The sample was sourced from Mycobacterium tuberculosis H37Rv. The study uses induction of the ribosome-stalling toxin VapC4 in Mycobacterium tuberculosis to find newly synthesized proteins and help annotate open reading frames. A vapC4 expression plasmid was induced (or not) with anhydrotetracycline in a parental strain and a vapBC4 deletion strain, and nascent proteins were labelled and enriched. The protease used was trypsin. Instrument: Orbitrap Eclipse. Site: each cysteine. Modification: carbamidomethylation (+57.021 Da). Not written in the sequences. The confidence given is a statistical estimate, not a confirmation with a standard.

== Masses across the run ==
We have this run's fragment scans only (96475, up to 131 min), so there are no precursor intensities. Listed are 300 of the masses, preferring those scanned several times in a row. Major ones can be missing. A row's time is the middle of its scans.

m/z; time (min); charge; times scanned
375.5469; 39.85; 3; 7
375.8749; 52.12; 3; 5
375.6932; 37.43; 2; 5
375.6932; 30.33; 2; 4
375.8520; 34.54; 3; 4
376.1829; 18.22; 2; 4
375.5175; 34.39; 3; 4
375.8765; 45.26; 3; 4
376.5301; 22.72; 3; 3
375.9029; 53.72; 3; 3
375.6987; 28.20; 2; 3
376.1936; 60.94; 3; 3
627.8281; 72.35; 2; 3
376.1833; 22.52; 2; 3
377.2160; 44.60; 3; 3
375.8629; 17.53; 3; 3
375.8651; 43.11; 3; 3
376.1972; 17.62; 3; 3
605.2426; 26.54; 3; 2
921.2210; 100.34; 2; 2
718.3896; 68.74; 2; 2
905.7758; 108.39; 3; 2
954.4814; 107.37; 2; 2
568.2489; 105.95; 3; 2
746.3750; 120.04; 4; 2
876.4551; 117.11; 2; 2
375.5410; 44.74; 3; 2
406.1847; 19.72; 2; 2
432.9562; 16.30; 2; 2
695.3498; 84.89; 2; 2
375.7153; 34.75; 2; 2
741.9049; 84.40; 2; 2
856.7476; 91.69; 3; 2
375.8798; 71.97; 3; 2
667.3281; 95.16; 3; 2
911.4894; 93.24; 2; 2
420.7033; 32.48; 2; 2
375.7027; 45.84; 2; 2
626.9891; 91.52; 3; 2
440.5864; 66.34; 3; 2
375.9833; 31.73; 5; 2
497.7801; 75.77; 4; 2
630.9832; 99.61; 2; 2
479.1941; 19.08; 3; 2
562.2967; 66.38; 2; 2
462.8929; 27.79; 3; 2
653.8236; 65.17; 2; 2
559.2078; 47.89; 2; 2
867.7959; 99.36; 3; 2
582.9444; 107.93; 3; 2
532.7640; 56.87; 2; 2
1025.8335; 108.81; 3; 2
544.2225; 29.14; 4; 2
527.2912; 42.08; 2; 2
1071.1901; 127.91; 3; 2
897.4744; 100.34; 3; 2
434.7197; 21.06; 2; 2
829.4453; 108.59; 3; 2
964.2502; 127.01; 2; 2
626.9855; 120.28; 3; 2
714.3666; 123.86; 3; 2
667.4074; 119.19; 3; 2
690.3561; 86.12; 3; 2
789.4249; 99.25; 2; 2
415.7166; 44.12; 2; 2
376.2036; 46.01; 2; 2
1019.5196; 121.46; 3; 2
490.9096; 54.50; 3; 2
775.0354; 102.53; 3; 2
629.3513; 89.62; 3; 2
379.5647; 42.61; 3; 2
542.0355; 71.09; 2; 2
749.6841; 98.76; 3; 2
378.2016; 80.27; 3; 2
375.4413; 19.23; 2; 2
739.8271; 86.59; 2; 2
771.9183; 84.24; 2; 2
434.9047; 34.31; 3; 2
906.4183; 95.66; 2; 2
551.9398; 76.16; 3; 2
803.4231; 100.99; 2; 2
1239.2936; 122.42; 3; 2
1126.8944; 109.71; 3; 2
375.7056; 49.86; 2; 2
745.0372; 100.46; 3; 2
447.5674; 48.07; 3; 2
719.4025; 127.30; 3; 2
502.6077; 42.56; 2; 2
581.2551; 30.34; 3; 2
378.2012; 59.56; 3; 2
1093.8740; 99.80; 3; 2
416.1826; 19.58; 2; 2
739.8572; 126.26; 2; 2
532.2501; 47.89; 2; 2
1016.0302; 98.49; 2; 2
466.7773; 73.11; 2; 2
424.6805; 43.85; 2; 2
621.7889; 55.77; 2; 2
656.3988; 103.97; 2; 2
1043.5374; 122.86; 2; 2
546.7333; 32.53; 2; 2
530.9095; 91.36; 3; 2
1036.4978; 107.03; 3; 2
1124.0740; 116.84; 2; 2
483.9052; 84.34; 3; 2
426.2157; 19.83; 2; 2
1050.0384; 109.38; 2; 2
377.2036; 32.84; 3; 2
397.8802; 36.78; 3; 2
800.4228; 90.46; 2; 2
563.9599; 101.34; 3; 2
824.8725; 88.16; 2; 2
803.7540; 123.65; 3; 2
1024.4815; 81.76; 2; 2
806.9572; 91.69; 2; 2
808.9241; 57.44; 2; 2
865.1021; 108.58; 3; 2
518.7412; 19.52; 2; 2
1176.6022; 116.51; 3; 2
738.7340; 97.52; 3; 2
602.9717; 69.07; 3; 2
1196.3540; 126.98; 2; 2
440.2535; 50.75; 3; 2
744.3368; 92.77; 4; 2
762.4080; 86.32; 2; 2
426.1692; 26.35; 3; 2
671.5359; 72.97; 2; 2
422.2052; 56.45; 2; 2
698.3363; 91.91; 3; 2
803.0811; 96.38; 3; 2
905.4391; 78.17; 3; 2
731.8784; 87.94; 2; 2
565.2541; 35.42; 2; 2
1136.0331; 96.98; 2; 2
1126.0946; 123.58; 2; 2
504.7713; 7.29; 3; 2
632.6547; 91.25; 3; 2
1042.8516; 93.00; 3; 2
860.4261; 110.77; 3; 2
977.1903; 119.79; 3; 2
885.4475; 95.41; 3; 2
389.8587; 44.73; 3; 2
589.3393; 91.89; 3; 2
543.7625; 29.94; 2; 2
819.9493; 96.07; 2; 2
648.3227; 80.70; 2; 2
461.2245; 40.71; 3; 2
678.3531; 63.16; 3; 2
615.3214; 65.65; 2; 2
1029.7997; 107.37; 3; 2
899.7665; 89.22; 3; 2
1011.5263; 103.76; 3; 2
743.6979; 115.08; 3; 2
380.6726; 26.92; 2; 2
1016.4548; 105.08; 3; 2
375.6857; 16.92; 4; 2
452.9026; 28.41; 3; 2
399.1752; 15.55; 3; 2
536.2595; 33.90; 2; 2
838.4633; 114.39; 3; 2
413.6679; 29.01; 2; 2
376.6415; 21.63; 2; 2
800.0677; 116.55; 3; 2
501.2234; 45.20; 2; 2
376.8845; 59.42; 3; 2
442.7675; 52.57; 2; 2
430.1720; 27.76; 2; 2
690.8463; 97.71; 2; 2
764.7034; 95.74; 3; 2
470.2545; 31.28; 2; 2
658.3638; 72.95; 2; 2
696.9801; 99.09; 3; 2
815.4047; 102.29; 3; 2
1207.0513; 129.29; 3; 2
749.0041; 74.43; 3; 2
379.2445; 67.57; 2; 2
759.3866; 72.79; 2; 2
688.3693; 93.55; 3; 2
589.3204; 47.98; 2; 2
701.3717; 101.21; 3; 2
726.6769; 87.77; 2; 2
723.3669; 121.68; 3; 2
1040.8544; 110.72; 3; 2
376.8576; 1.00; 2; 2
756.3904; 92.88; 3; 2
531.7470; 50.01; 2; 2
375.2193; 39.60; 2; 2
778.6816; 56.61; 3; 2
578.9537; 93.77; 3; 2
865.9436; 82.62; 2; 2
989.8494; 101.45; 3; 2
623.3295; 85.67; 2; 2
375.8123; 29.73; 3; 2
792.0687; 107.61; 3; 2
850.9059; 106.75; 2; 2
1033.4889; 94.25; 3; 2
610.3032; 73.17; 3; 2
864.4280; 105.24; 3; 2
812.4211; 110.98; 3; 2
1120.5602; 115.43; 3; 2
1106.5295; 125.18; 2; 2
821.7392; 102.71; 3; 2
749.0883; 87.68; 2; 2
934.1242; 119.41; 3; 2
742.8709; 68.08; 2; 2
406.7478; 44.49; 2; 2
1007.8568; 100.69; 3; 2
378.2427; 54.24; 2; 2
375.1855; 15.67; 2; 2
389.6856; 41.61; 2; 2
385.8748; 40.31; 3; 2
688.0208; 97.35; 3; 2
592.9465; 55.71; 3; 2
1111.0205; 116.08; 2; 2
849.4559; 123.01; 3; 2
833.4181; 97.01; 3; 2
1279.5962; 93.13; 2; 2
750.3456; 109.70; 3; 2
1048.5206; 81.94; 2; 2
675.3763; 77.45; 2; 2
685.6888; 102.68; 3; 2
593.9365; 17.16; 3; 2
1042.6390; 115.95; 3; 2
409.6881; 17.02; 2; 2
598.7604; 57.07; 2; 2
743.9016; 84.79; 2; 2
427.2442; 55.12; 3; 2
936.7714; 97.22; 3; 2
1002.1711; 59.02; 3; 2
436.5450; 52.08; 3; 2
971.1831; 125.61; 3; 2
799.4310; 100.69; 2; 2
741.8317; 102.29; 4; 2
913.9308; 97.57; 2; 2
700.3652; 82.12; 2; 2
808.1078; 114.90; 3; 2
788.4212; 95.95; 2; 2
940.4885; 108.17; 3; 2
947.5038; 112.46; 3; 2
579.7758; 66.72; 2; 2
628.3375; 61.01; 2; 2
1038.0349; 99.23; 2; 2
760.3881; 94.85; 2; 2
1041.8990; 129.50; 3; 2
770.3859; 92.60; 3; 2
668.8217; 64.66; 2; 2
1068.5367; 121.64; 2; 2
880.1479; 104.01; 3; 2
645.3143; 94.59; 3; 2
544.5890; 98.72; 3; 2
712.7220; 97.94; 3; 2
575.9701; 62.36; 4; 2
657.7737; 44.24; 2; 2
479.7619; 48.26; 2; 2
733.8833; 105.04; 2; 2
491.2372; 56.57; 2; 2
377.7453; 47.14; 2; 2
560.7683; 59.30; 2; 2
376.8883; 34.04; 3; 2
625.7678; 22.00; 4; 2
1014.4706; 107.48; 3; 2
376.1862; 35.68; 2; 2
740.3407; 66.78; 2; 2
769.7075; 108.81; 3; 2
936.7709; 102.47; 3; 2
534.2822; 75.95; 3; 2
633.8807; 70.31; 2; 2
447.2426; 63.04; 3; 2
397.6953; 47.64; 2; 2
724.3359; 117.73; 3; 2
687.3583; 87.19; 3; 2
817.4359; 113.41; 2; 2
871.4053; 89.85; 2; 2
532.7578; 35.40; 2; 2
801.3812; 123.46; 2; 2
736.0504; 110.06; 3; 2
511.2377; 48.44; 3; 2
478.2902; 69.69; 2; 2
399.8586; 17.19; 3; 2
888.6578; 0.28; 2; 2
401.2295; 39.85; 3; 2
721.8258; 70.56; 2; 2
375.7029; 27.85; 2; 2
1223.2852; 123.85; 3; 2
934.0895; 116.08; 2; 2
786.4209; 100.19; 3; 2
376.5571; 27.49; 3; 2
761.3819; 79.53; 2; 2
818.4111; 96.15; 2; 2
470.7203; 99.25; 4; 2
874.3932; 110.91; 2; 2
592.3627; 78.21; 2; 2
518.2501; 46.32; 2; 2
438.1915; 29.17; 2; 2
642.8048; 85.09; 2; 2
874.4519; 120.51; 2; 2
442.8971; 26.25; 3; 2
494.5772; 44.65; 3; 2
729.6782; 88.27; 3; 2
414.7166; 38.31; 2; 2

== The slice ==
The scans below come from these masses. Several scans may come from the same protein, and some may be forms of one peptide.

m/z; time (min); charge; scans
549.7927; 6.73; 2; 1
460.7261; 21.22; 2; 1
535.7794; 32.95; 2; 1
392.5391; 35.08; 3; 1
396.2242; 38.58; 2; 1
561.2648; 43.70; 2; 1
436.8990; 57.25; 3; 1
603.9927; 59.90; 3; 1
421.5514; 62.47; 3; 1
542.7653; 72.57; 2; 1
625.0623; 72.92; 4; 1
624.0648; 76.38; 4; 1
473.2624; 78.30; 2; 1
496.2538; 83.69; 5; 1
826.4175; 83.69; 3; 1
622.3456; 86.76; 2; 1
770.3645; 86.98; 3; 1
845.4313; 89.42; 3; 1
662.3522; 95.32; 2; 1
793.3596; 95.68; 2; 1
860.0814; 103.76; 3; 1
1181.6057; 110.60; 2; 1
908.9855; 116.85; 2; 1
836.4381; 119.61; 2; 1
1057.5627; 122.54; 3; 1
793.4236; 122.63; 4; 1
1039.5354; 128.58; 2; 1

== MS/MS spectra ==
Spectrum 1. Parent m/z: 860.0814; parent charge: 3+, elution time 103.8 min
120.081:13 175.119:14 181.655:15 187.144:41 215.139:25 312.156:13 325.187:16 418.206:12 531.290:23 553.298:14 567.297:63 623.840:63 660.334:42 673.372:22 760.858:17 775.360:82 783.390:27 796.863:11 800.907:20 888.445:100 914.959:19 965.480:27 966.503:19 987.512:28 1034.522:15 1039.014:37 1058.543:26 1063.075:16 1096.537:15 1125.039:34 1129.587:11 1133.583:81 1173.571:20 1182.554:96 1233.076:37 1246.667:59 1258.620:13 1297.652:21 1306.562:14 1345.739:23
What it could be:
* LTDGDFTLDREAADAVLDEINER	0.99
Protein: Electron transfer flavoprotein subunit beta (etfB, P9WNG7)
Peaks accounted for:
| m/z | ion |
|---|---|
| 120.081 | Imm-F |
| 175.119 | y1 |
| 187.144 | a2 |
| 215.139 | b2 |
| 312.156 | b3-H2O |
| 418.206 | y3 |
| 531.290 | y4 |
| 660.334 | y5 |
| 775.360 | y6 |
| 800.907 | y14++ |
| 888.445 | y7 |
| 914.959 | y16++ |
| 965.480 | y17++ |
| 987.512 | y8 |
| 1039.014 | y18++ |
| 1058.543 | y9 |
| 1096.537 | y19++ |
| 1125.039 | y20++ |
| 1173.571 | y10 |
| 1182.554 | y21++ |
| 1233.076 | y22++ |
| 1297.652 | y12-H2O |

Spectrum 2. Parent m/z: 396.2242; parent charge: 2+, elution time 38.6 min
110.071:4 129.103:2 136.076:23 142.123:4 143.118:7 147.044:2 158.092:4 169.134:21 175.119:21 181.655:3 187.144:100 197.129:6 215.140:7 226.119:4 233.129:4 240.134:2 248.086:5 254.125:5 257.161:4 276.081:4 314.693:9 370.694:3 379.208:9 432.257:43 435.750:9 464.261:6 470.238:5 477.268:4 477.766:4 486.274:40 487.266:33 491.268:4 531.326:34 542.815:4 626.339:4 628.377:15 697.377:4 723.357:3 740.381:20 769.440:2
What it could be:
* YPVSAVR	0.98
Protein: Probable ATP/GTP-binding protein (Rv3362c, O50391)
Peaks accounted for:
| m/z | ion |
|---|---|
| 136.076 | Imm-Y |
| 158.092 | y1-NH3 |
| 175.119 | y1 |
| 233.129 | a2 |
| 257.161 | y2-NH3 |
| 314.693 | y6++ |
| 432.257 | y4 |
| 531.326 | y5 |
| 628.377 | y6 |

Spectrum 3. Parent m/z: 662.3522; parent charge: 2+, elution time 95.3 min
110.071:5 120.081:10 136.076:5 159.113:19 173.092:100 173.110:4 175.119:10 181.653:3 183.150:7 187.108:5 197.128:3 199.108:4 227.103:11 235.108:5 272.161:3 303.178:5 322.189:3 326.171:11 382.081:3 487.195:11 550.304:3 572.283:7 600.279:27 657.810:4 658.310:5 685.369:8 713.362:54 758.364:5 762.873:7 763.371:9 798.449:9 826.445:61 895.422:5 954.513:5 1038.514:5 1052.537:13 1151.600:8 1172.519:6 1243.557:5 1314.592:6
What it could be:
* YDAHLLIPEVPG	0.99
Protein: Conserved protein (Rv1215c, O05316)
Peaks accounted for:
| m/z | ion |
|---|---|
| 110.071 | Imm-H |
| 136.076 | Imm-Y |
| 173.092 | y2 |
| 197.128 | internal VP |
| 199.108 | internal PE-CO |
| 227.103 | internal PE |
| 272.161 | y3 |
| 322.189 | internal AHL |
| 326.171 | internal PEV |
| 487.195 | b4 |
| 572.283 | a5 |
| 600.279 | b5 |
| 685.369 | a6 |
| 713.362 | b6 |
| 798.449 | a7 |
| 826.445 | b7 |
| 1052.537 | b9 |
| 1151.600 | b10 |

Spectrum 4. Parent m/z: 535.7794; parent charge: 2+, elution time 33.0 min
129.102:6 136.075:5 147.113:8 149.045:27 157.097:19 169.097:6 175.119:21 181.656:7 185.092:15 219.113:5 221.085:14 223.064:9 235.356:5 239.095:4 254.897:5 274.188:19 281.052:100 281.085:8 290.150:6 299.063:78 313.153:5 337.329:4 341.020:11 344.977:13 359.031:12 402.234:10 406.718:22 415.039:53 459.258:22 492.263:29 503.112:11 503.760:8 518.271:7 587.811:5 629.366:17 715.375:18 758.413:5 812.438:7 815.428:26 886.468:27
What it could be:
* SPAGEGIGPGTK	0.99
Protein: Thioredoxin TrxA (trxA, A0A0U0U0B1)
Peaks accounted for:
| m/z | ion |
|---|---|
| 129.102 | y1-H2O |
| 147.113 | y1 |
| 157.097 | a2 |
| 185.092 | b2 |
| 313.153 | b4 |
| 402.234 | y4 |
| 459.258 | y5 |
| 492.263 | y11++ |
| 629.366 | y7 |
| 758.413 | y8 |
| 815.428 | y9 |
| 886.468 | y10 |

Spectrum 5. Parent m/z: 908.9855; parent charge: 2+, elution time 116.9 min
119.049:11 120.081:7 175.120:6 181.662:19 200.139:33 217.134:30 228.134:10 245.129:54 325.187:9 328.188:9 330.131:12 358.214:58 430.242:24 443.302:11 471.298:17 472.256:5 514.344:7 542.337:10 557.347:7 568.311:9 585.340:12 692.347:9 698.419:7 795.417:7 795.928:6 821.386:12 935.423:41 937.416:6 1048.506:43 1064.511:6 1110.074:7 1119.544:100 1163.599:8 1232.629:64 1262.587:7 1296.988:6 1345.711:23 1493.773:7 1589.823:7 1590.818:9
What it could be:
* NLPFLIAINEFDSAPR	0.99
Protein: Probable ATP/GTP-binding protein (Rv3362c, O50391)
Peaks accounted for:
| m/z | ion |
|---|---|
| 120.081 | Imm-F |
| 175.120 | y1 |
| 200.139 | a2 |
| 217.134 | internal PF-CO |
| 228.134 | b2 |
| 245.129 | internal PF |
| 325.187 | b3 |
| 358.214 | internal LPF |
| 430.242 | y4 |
| 471.298 | internal LPFL |
| 472.256 | b4 |
| 542.337 | internal PFLIA |
| 557.347 | a5 |
| 568.311 | b5-NH3 |
| 585.340 | b5 |
| 698.419 | b6 |
| 795.417 | y14++ |
| 821.386 | y7 |
| 935.423 | y8 |
| 1048.506 | y9 |
| 1119.544 | y10 |
| 1232.629 | y11 |
| 1345.711 | y12 |
| 1589.823 | y14 |
| 1590.818 | y14 isotope |

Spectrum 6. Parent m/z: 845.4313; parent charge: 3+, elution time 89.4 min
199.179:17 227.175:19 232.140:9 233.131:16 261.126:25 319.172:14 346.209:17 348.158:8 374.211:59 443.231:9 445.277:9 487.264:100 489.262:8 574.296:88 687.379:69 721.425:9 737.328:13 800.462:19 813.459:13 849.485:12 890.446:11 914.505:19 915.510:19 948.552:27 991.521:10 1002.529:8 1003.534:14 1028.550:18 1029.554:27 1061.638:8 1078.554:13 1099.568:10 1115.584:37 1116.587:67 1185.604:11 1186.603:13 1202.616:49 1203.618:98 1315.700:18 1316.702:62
What it could be:
* TAGEKVTDEGEGGNQIVQYLVAQK	0.90
Protein: Electron transfer flavoprotein subunit beta (etfB, P9WNG7)
Peaks accounted for:
| m/z | ion |
|---|---|
| 346.209 | y3 |
| 445.277 | y4 |
| 721.425 | y6 |
| 737.328 | b15++ |
| 849.485 | y7 |
| 948.552 | y8 |
| 1061.638 | y9 |

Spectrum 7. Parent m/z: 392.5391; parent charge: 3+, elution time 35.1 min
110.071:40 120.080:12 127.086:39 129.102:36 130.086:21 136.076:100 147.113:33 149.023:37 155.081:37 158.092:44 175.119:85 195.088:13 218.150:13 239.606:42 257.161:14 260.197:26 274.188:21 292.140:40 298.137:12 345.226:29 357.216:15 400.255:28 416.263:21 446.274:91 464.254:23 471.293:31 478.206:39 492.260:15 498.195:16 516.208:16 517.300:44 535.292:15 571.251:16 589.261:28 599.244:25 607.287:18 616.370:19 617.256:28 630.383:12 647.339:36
What it could be:
* EDRDTITAVR	0.98
Protein: Conserved protein (Rv1215c, O05316)
Peaks accounted for:
| m/z | ion |
|---|---|
| 158.092 | y1-NH3 |
| 175.119 | y1 |
| 257.161 | y2-NH3 |
| 274.188 | y2 |
| 345.226 | y3 |
| 446.274 | y4 |
| 498.195 | b4-H2O |
| 516.208 | b4 |
| 589.261 | a5 |
| 599.244 | b5-H2O |
| 617.256 | b5 |

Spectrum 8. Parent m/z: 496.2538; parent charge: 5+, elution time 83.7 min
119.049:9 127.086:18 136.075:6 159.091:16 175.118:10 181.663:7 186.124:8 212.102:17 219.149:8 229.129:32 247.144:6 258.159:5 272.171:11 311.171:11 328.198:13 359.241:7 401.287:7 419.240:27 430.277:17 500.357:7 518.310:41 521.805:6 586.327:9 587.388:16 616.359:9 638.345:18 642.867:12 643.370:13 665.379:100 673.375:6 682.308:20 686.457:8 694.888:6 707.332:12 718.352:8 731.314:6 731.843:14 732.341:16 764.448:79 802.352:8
What it could be:
* AVHLKDDGMHGSDVIQTGWALAR	0.90
Protein: Electron transfer flavoprotein subunit beta (etfB, P9WNG7)
Peaks accounted for:
| m/z | ion |
|---|---|
| 159.091 | Imm-W |
| 175.118 | y1 |
| 229.129 | y2-NH3 |
| 359.241 | y3 |
| 430.277 | y4 |
| 616.359 | y5 |
| 673.375 | y6 |
| 682.308 | b13++ |
| 731.843 | b14++ |
| 732.341 | b14++ isotope |

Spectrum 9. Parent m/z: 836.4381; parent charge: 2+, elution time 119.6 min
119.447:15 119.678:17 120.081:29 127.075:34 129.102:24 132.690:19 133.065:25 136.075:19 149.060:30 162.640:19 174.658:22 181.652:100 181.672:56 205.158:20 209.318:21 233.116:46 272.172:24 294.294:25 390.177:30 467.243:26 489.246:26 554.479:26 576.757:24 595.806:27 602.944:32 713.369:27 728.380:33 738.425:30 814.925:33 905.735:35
What it could be: no reliable match

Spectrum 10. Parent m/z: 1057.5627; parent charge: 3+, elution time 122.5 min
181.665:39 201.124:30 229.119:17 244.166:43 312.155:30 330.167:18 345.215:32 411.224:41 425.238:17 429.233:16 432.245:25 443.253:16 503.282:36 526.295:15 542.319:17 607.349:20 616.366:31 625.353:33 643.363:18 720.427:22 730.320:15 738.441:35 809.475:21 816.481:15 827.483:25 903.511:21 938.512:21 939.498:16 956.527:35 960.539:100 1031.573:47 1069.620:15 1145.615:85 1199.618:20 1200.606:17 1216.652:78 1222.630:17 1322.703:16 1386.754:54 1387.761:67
What it could be:
* EVTVLTLAEIGVESDEVGLANAGSTVLASTPK	0.99
Protein: Electron transfer flavoprotein subunit beta (etfB, P9WNG7)
Peaks accounted for:
| m/z | ion |
|---|---|
| 201.124 | a2 |
| 229.119 | b2 |
| 244.166 | y2 |
| 312.155 | b3-H2O |
| 330.167 | b3 |
| 345.215 | y3 |
| 411.224 | b4-H2O |
| 429.233 | b4 |
| 432.245 | y4 |
| 443.253 | y9-H2O++ |
| 503.282 | y5 |
| 542.319 | b5 |
| 616.366 | y6 |
| 625.353 | b6-H2O |
| 643.363 | b6 |
| 738.441 | b7-H2O |
| 809.475 | b8-H2O |
| 816.481 | y8 |
| 827.483 | b8 |
| 903.511 | y9 |
| 938.512 | b9-H2O |
| 956.527 | b9 |
| 960.539 | y10 |
| 1031.573 | y11 |
| 1069.620 | b10 |
| 1145.615 | y12 |
| 1199.618 | y13-NH3 |
| 1216.652 | y13 |
| 1386.754 | y15 |
| 1387.761 | y15 isotope |

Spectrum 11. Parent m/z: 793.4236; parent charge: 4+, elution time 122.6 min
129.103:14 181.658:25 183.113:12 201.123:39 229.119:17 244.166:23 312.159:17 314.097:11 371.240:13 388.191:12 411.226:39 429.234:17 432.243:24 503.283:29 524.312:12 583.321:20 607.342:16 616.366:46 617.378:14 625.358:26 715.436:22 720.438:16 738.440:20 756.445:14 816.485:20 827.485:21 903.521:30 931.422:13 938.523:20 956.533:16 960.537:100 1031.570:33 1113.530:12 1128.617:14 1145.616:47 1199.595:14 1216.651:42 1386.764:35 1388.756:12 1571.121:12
Same neutral mass as scan 10, in a different charge state and at about the same time. The peaks in common include that scan's y6, y8, y9, y10, y11, y12, y13 and y15.
What it could be:
* EVTVLTLAEIGVESDEVGLANAGSTVLASTPK	0.99
Protein: Electron transfer flavoprotein subunit beta (etfB, P9WNG7)
Peaks accounted for:
| m/z | ion |
|---|---|
| 129.103 | y1-H2O |
| 201.123 | a2 |
| 229.119 | b2 |
| 244.166 | y2 |
| 312.159 | b3-H2O |
| 411.226 | b4-H2O |
| 429.234 | b4 |
| 432.243 | y4 |
| 503.283 | y5 |
| 524.312 | b5-H2O |
| 616.366 | y6 |
| 625.358 | b6-H2O |
| 715.436 | y7 |
| 738.440 | b7-H2O |
| 756.445 | b7 |
| 816.485 | y8 |
| 827.485 | b8 |
| 903.521 | y9 |
| 938.523 | b9-H2O |
| 956.533 | b9 |
| 960.537 | y10 |
| 1031.570 | y11 |
| 1145.616 | y12 |
| 1199.595 | y25-NH3++ |
| 1216.651 | y13 |
| 1386.764 | y15 |

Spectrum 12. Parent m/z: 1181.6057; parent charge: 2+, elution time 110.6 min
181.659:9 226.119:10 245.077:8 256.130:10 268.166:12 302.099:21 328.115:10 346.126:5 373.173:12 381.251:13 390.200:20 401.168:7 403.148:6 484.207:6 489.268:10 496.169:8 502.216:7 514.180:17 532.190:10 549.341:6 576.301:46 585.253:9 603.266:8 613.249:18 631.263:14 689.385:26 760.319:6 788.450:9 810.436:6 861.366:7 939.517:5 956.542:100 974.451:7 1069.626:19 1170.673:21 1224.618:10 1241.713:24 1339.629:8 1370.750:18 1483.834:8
What it could be:
* ETDEGVFTLEATLPAVISVNEK	0.99
Protein: Electron transfer flavoprotein subunit beta (etfB, P9WNG7)
Peaks accounted for:
| m/z | ion |
|---|---|
| 245.077 | internal DE |
| 268.166 | internal PAV |
| 302.099 | internal DEG |
| 328.115 | b3-H2O |
| 346.126 | b3 |
| 373.173 | y3-NH3 |
| 381.251 | internal LPAV |
| 390.200 | y3 |
| 401.168 | internal DEGV |
| 403.148 | internal TDEG |
| 489.268 | y4 |
| 514.180 | b5-H2O |
| 532.190 | b5 |
| 576.301 | y5 |
| 603.266 | a6 |
| 613.249 | b6-H2O |
| 631.263 | b6 |
| 689.385 | y6 |
| 760.319 | b7-H2O |
| 788.450 | y7 |
| 861.366 | b8-H2O |
| 939.517 | y9-NH3 |
| 956.542 | y9 |
| 974.451 | b9-H2O |
| 1069.626 | y10 |
| 1170.673 | y11 |
| 1241.713 | y12 |
| 1370.750 | y13 |
| 1483.834 | y14 |

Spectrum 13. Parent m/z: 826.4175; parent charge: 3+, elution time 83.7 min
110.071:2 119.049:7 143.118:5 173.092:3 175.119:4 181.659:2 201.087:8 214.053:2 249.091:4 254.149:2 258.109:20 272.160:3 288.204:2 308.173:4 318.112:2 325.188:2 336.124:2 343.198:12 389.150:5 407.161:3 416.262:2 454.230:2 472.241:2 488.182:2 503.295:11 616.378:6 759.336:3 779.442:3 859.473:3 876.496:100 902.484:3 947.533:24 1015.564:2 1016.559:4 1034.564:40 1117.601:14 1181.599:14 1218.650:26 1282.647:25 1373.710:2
What it could be:
* AVHLKDDGMHGSDVIQTGWALAR	0.60
* something else	0.40
Protein: Electron transfer flavoprotein subunit beta (etfB, P9WNG7), if the peptide is right
Peaks accounted for:
| m/z | ion |
|---|---|
| 110.071 | Imm-H |
| 143.118 | a2 |
| 175.119 | y1 |
| 308.173 | b3 |
| 902.484 | y8 |
| 1015.564 | y9 |
| 1373.710 | y13 |
Another precursor seems to contribute: AEGITM[Oxidation]SAPYLSQLR, charge 2, m/z 826.92; its peaks: b2 201.087, b3 258.109, y2 288.204, y3 416.262, b5 472.241, y4 503.295, y5 616.378, y6 779.442, y7 876.496, y8 947.533, y9 1034.564, y10 1181.599, y11 1282.647

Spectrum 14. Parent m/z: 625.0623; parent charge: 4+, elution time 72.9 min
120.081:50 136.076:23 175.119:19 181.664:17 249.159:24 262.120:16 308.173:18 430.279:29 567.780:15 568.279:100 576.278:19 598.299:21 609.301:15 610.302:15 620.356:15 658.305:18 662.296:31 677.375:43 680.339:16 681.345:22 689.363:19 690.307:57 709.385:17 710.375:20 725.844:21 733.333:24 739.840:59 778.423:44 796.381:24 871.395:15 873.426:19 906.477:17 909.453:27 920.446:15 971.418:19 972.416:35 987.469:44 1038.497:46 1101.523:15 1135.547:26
What it could be:
* AVHLKDDGM[Oxidation]HGSDVIQTGW[Trp->Kynurenin]ALAR	0.40
* something else	0.60
Protein: Electron transfer flavoprotein subunit beta (etfB, P9WNG7), if the peptide is right
Peaks accounted for:
| m/z | ion |
|---|---|
| 175.119 | y1 |
| 308.173 | b3 |
| 430.279 | y4 |
| 620.356 | y5 |
| 677.375 | y6 |
| 689.363 | y13++ |
| 690.307 | b13++ |
| 739.840 | b14++ |
| 778.423 | y7 |
| 796.381 | b15++ |
| 906.477 | y8 |

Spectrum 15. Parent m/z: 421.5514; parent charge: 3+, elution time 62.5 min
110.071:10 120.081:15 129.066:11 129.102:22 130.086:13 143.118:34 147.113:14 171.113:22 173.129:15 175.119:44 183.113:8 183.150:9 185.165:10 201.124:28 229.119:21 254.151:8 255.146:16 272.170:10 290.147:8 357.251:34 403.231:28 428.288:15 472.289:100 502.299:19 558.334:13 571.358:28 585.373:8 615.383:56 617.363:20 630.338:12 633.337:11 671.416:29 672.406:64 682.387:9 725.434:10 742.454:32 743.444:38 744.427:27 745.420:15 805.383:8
What it could be:
* KLTDGDFT[Dehydrated]LDR	0.30
* KLTDGD[Dehydrated]FTLDR	0.05
* something else	0.65
Protein: Electron transfer flavoprotein subunit beta (etfB, P9WNG7), if the peptide is right
Peaks accounted for, assuming the first:
| m/z | ion |
|---|---|
| 120.081 | Imm-F |
| 175.119 | y1 |
| 290.147 | y2 |
| 403.231 | y3 |
| 633.337 | y5 |
| 805.383 | y7 |

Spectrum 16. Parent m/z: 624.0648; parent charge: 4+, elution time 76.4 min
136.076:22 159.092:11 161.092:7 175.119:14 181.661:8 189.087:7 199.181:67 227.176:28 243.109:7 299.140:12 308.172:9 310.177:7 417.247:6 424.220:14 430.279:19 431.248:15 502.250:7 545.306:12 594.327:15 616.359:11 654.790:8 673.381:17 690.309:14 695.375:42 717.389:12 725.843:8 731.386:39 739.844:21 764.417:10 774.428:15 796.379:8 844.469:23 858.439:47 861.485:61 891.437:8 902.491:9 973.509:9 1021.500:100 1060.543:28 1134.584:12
Compared with scan 8, this peptide measures about 16.00 Da heavier. Recurring here: scan 8's y1, y4, y5 and y6. Shifted by that mass, divided by the ion's charge: that scan's b13++ to 690.309, b14++ to 739.844.
What it could be:
* AVHLKDDGM[Oxidation]HGSDVIQTGWALAR	0.90
Protein: Electron transfer flavoprotein subunit beta (etfB, P9WNG7)
Peaks accounted for:
| m/z | ion |
|---|---|
| 159.092 | Imm-W |
| 175.119 | y1 |
| 308.172 | b3 |
| 430.279 | y4 |
| 616.359 | y5 |
| 673.381 | y6 |
| 690.309 | b13++ |
| 739.844 | b14++ |
| 774.428 | y7 |
| 796.379 | b15++ |
| 902.491 | y8 |
Another precursor seems to contribute: ILYYTGINYK, charge 2, m/z 624.34; its peaks: b2 227.176, y2 310.177, y3 424.220, y5 594.327, y6 695.375, y7 858.439, y8 1021.500, y9 1134.584

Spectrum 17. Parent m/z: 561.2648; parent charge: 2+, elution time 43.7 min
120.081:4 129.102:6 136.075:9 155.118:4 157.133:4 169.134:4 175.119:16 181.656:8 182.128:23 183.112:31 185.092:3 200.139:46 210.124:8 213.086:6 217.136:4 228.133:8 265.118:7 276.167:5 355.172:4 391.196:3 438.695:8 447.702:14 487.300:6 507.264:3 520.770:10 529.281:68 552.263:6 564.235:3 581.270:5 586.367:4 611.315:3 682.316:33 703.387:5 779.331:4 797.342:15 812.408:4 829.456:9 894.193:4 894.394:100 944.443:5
What it could be:
* QVPDTW[Trp->Kynurenin]SER	0.90
Protein: Electron transfer flavoprotein subunit beta (etfB, P9WNG7)
Peaks accounted for:
| m/z | ion |
|---|---|
| 175.119 | y1 |
| 185.092 | internal PD-CO |
| 200.139 | a2 |
| 210.124 | b2-H2O |
| 213.086 | internal PD |
| 228.133 | b2 |
| 391.196 | y3 |
| 438.695 | y7-H2O++ |
| 447.702 | y7++ |
| 552.263 | precursor-H2O++ |
| 564.235 | y4-NH3 |
| 581.270 | y4 |
| 682.316 | y5 |
| 779.331 | y6-H2O |
| 797.342 | y6 |
| 894.394 | y7 |

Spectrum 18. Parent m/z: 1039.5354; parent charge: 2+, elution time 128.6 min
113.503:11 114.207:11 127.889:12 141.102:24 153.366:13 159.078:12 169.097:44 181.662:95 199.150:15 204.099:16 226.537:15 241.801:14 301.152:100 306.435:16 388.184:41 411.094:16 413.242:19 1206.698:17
What it could be:
* SATDALIAVSEYALATLSPAGG	0.60
* something else	0.40
Protein: Probable ATP/GTP-binding protein (Rv3362c, O50391), if the peptide is right
Peaks accounted for:
| m/z | ion |
|---|---|
| 159.078 | b2 |
| 204.099 | y3 |
| 301.152 | y4 |
| 388.184 | y5 |
| 413.242 | internal DALI |

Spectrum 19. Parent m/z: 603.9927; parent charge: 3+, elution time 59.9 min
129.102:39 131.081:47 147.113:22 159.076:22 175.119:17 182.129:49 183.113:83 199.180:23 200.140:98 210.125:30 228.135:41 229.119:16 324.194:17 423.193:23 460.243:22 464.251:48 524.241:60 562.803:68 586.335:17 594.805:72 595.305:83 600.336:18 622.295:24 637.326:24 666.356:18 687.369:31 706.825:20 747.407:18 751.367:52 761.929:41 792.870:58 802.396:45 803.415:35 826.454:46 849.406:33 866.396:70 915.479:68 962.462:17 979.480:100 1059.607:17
What it could be:
* SAEGGARPVIASIHPYGK	0.60
* something else	0.40
Protein: Conserved protein (Rv1215c, O05316), if the peptide is right
Peaks accounted for:
| m/z | ion |
|---|---|
| 129.102 | y1-H2O |
| 131.081 | a2 |
| 147.113 | y1 |
| 159.076 | b2 |
| 464.251 | y4 |
| 761.929 | y15++ |
| 826.454 | y16++ |
Another precursor seems to contribute: QVLDNLTM[Oxidation]EK, charge 2, m/z 603.81; its peaks: b2 228.135, y3 423.193, y4 524.241, y5 637.326, y6 751.367, y7 866.396, y8 979.480

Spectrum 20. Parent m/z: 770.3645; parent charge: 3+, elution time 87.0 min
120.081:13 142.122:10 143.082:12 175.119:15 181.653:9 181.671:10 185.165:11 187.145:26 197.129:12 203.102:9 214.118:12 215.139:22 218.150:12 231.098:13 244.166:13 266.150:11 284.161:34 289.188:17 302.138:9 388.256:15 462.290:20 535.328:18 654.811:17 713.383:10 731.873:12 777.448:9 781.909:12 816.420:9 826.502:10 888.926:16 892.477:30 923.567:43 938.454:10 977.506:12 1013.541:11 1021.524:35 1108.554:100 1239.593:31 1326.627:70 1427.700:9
What it could be:
* TEAMVTDASAGVDMLEATPDKR picked at isotope +1	0.85
* something else	0.15
Protein: Probable ATP/GTP-binding protein (Rv3362c, O50391)
Peaks accounted for:
| m/z | ion |
|---|---|
| 175.119 | y1 |
| 203.102 | a2 |
| 231.098 | b2 |
| 302.138 | b3 |
| 816.420 | y7 |
| 888.926 | y17++ |
| 938.454 | y18++ |

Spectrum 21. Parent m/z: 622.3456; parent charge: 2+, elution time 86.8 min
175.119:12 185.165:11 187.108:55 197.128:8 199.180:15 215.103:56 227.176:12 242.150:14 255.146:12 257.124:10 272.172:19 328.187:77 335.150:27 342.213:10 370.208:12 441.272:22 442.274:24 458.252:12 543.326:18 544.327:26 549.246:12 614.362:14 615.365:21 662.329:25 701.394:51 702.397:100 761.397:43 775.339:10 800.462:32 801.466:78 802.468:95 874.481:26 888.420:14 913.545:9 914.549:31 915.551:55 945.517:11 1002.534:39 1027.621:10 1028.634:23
What it could be:
* GAIGAIVLVDCR	0.99
Protein: Probable ATP/GTP-binding protein (Rv3362c, O50391)
Peaks accounted for:
| m/z | ion |
|---|---|
| 175.119 | y1 |
| 242.150 | b3 |
| 335.150 | y2 |
| 342.213 | a5 |
| 370.208 | b5 |
| 549.246 | y4 |
| 662.329 | y5 |
| 761.397 | y6 |
| 874.481 | y7 |
| 945.517 | y8 |
| 1002.534 | y9 |
Another precursor seems to contribute: DVLLVSAGTIPR, charge 2, m/z 620.87; its peaks: b2 215.103, y2 272.172, b3 328.187, b4 441.272, y5 543.326, y6 614.362, y7 701.394, y8 800.462, y9 913.545

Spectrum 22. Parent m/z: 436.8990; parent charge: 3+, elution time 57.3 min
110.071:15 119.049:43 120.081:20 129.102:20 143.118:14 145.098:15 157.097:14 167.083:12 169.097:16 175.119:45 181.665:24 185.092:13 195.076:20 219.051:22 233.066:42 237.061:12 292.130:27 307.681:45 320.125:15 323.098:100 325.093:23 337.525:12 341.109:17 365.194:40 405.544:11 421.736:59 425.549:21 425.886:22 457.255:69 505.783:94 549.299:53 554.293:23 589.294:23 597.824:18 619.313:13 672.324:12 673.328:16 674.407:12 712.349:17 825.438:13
What it could be:
* NPSPALDRPWR	0.99
Protein: Conserved protein (Rv1215c, O05316)
Peaks accounted for:
| m/z | ion |
|---|---|
| 157.097 | internal PS-CO |
| 167.083 | internal PS-H2O |
| 169.097 | internal PA |
| 175.119 | y1 |
| 185.092 | internal PS |
| 195.076 | b2-NH3 |
| 307.681 | y4++ |
| 337.525 | y8+++ |
| 365.194 | y5++ |
| 421.736 | y6++ |
| 457.255 | y7++ |
| 505.783 | y8++ |
| 549.299 | y9++ |
| 597.824 | y10++ |
| 712.349 | y5-NH3 |
| 825.438 | y6-NH3 |

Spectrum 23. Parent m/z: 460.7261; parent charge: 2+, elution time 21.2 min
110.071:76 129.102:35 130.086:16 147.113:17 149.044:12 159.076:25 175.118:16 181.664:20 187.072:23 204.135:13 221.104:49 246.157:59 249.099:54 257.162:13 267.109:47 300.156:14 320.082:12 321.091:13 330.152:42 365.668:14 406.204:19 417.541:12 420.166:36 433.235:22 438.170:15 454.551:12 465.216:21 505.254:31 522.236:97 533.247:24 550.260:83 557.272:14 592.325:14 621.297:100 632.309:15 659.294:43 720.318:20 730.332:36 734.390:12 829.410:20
What it could be:
* DALAGSSGSR	0.99
Protein: Conserved protein (Rv1215c, O05316)
Peaks accounted for:
| m/z | ion |
|---|---|
| 159.076 | a2 |
| 175.118 | y1 |
| 187.072 | b2 |
| 300.156 | b3 |
| 406.204 | y4 |
| 550.260 | y6 |
| 621.297 | y7 |
| 659.294 | b8 |
| 734.390 | y8 |

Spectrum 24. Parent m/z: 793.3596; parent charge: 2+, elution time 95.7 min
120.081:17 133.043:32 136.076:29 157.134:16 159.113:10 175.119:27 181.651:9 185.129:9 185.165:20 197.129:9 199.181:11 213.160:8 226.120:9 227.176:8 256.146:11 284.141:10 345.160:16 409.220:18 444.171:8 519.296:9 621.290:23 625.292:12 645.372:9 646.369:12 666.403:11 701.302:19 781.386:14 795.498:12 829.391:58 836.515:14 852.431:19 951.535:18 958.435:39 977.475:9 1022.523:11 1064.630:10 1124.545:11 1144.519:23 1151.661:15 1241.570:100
What it could be:
* AICPWEGFTDAYR	0.99
Protein: Conserved protein (Rv1215c, O05316)
Peaks accounted for:
| m/z | ion |
|---|---|
| 120.081 | Imm-F |
| 133.043 | Imm-C(cam) |
| 136.076 | Imm-Y |
| 157.134 | a2 |
| 175.119 | y1 |
| 185.129 | b2 |
| 256.146 | internal PW-CO |
| 284.141 | internal PW |
| 345.160 | b3 |
| 409.220 | y3 |
| 444.171 | internal CPW |
| 621.290 | y10++ |
| 625.292 | y5 |
| 701.302 | y11++ |
| 829.391 | y7 |
| 958.435 | y8 |
| 1144.519 | y9 |
| 1241.570 | y10 |

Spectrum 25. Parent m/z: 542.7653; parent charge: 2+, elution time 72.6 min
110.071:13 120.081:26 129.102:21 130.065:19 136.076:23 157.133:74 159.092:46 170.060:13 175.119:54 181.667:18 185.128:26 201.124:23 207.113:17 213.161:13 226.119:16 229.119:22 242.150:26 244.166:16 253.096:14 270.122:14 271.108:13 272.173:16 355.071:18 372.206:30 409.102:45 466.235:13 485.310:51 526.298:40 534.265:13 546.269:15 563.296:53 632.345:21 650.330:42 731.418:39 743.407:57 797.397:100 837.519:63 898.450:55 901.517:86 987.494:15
What it could be:
* WTFSPQYR	0.99
Protein: Conserved protein (Rv1215c, O05316)
Peaks accounted for:
| m/z | ion |
|---|---|
| 120.081 | Imm-F |
| 136.076 | Imm-Y |
| 159.092 | Imm-W |
| 175.119 | y1 |
| 270.122 | b2-H2O |
| 466.235 | y3 |
| 546.269 | y4-NH3 |
| 563.296 | y4 |
| 650.330 | y5 |
| 797.397 | y6 |
| 898.450 | y7 |

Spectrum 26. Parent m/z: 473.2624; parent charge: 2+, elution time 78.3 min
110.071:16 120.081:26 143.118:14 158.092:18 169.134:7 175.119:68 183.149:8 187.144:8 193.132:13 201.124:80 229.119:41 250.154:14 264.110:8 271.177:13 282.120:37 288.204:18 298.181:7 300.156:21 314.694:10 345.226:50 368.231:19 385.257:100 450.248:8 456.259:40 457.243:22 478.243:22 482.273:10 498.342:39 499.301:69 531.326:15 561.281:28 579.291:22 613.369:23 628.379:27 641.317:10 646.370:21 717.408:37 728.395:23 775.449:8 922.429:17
What it could be:
* DLAFPGGIR	0.99
Protein: Conserved protein (Rv1215c, O05316)
Peaks accounted for:
| m/z | ion |
|---|---|
| 120.081 | Imm-F |
| 158.092 | y1-NH3 |
| 175.119 | y1 |
| 201.124 | a2 |
| 229.119 | b2 |
| 250.154 | y5++ |
| 271.177 | y2-NH3 |
| 288.204 | y2 |
| 300.156 | b3 |
| 345.226 | y3 |
| 482.273 | y5-NH3 |
| 499.301 | y5 |
| 646.370 | y6 |
| 717.408 | y7 |
Another precursor seems to contribute: SGHPVTLDDLPLR, charge 3, m/z 473.93; its peaks: b3 282.120, y3 385.257, b5 478.243, y4 498.342, b6 579.291, y5 613.369, y6 728.395, b9 922.429

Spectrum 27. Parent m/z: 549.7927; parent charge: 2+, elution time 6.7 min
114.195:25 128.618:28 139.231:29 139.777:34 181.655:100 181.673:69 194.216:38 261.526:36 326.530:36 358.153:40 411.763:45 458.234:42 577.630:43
What it could be:
* GRVRGDPADR	0.60
* something else	0.40
Protein: Uncharacterized protein (ERS027659_01904, A0A654ZW56), if the peptide is right
Peaks accounted for:
| m/z | ion |
|---|---|
| 458.234 | y4 |

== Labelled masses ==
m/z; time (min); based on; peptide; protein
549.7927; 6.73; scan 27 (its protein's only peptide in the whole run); GRVRGDPADR (uncertain); Uncharacterized protein (A0A654ZW56), if the peptide is right (rests on one peptide)
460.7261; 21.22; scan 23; DALAGSSGSR; Conserved protein (O05316)
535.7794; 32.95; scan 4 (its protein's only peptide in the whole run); SPAGEGIGPGTK; trxA (rests on one peptide)
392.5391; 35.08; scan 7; EDRDTITAVR; Conserved protein (O05316)
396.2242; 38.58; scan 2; YPVSAVR; Probable ATP/GTP-binding protein (O50391)
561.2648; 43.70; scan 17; QVPDTW[Trp->Kynurenin]SER; etfB
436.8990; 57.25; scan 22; NPSPALDRPWR; Conserved protein (O05316)
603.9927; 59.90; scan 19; SAEGGARPVIASIHPYGK (uncertain); Conserved protein (O05316), if the peptide is right
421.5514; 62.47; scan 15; KLTDGDFT[Dehydrated]LDR (only a guess); etfB, if the peptide is right
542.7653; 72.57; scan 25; WTFSPQYR; Conserved protein (O05316)
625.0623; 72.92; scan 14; AVHLKDDGM[Oxidation]HGSDVIQTGW[Trp->Kynurenin]ALAR (only a guess); etfB, if the peptide is right
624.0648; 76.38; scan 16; AVHLKDDGM[Oxidation]HGSDVIQTGWALAR; etfB
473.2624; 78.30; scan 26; DLAFPGGIR; Conserved protein (O05316)
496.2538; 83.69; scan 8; AVHLKDDGMHGSDVIQTGWALAR; etfB
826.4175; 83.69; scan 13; AVHLKDDGMHGSDVIQTGWALAR (uncertain); etfB, if the peptide is right
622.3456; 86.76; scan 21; GAIGAIVLVDCR; Probable ATP/GTP-binding protein (O50391)
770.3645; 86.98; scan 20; TEAMVTDASAGVDMLEATPDKR picked at isotope +1; Probable ATP/GTP-binding protein (O50391)
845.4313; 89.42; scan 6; TAGEKVTDEGEGGNQIVQYLVAQK; etfB
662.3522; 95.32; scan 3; YDAHLLIPEVPG; Conserved protein (O05316)
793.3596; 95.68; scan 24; AICPWEGFTDAYR; Conserved protein (O05316)
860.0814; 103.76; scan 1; LTDGDFTLDREAADAVLDEINER; etfB
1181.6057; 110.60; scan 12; ETDEGVFTLEATLPAVISVNEK; etfB
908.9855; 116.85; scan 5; NLPFLIAINEFDSAPR; Probable ATP/GTP-binding protein (O50391)
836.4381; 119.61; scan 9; not assigned; -
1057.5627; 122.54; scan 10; EVTVLTLAEIGVESDEVGLANAGSTVLASTPK; etfB
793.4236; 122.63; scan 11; EVTVLTLAEIGVESDEVGLANAGSTVLASTPK; etfB
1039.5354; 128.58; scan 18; SATDALIAVSEYALATLSPAGG (uncertain); Probable ATP/GTP-binding protein (O50391), if the peptide is right

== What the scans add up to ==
- Scans 1, 6, 8, 10, 11, 12, 16 and 17: 6 peptides of Electron transfer flavoprotein subunit beta (etfB, P9WNG7). These scans cover residues 10-18, 20-42, 88-110, 166-187, 206-237 and 241-264 of its 266 residues. Scans 13, 14 and 15 may belong here too.
- Scans 2, 5, 20 and 21: 4 peptides of Probable ATP/GTP-binding protein (Rv3362c, O50391). These scans cover residues 41-62, 102-113 and 129-151 of its 193 residues. Scan 18 may belong here too.
- Scans 3, 7, 22, 23, 24, 25 and 26: 7 peptides of Conserved protein (Rv1215c, O05316). These scans cover residues 4-14, 94-101, 200-221, 327-336, 344-353 and 550-561 of its 561 residues. Scan 19 may belong here too.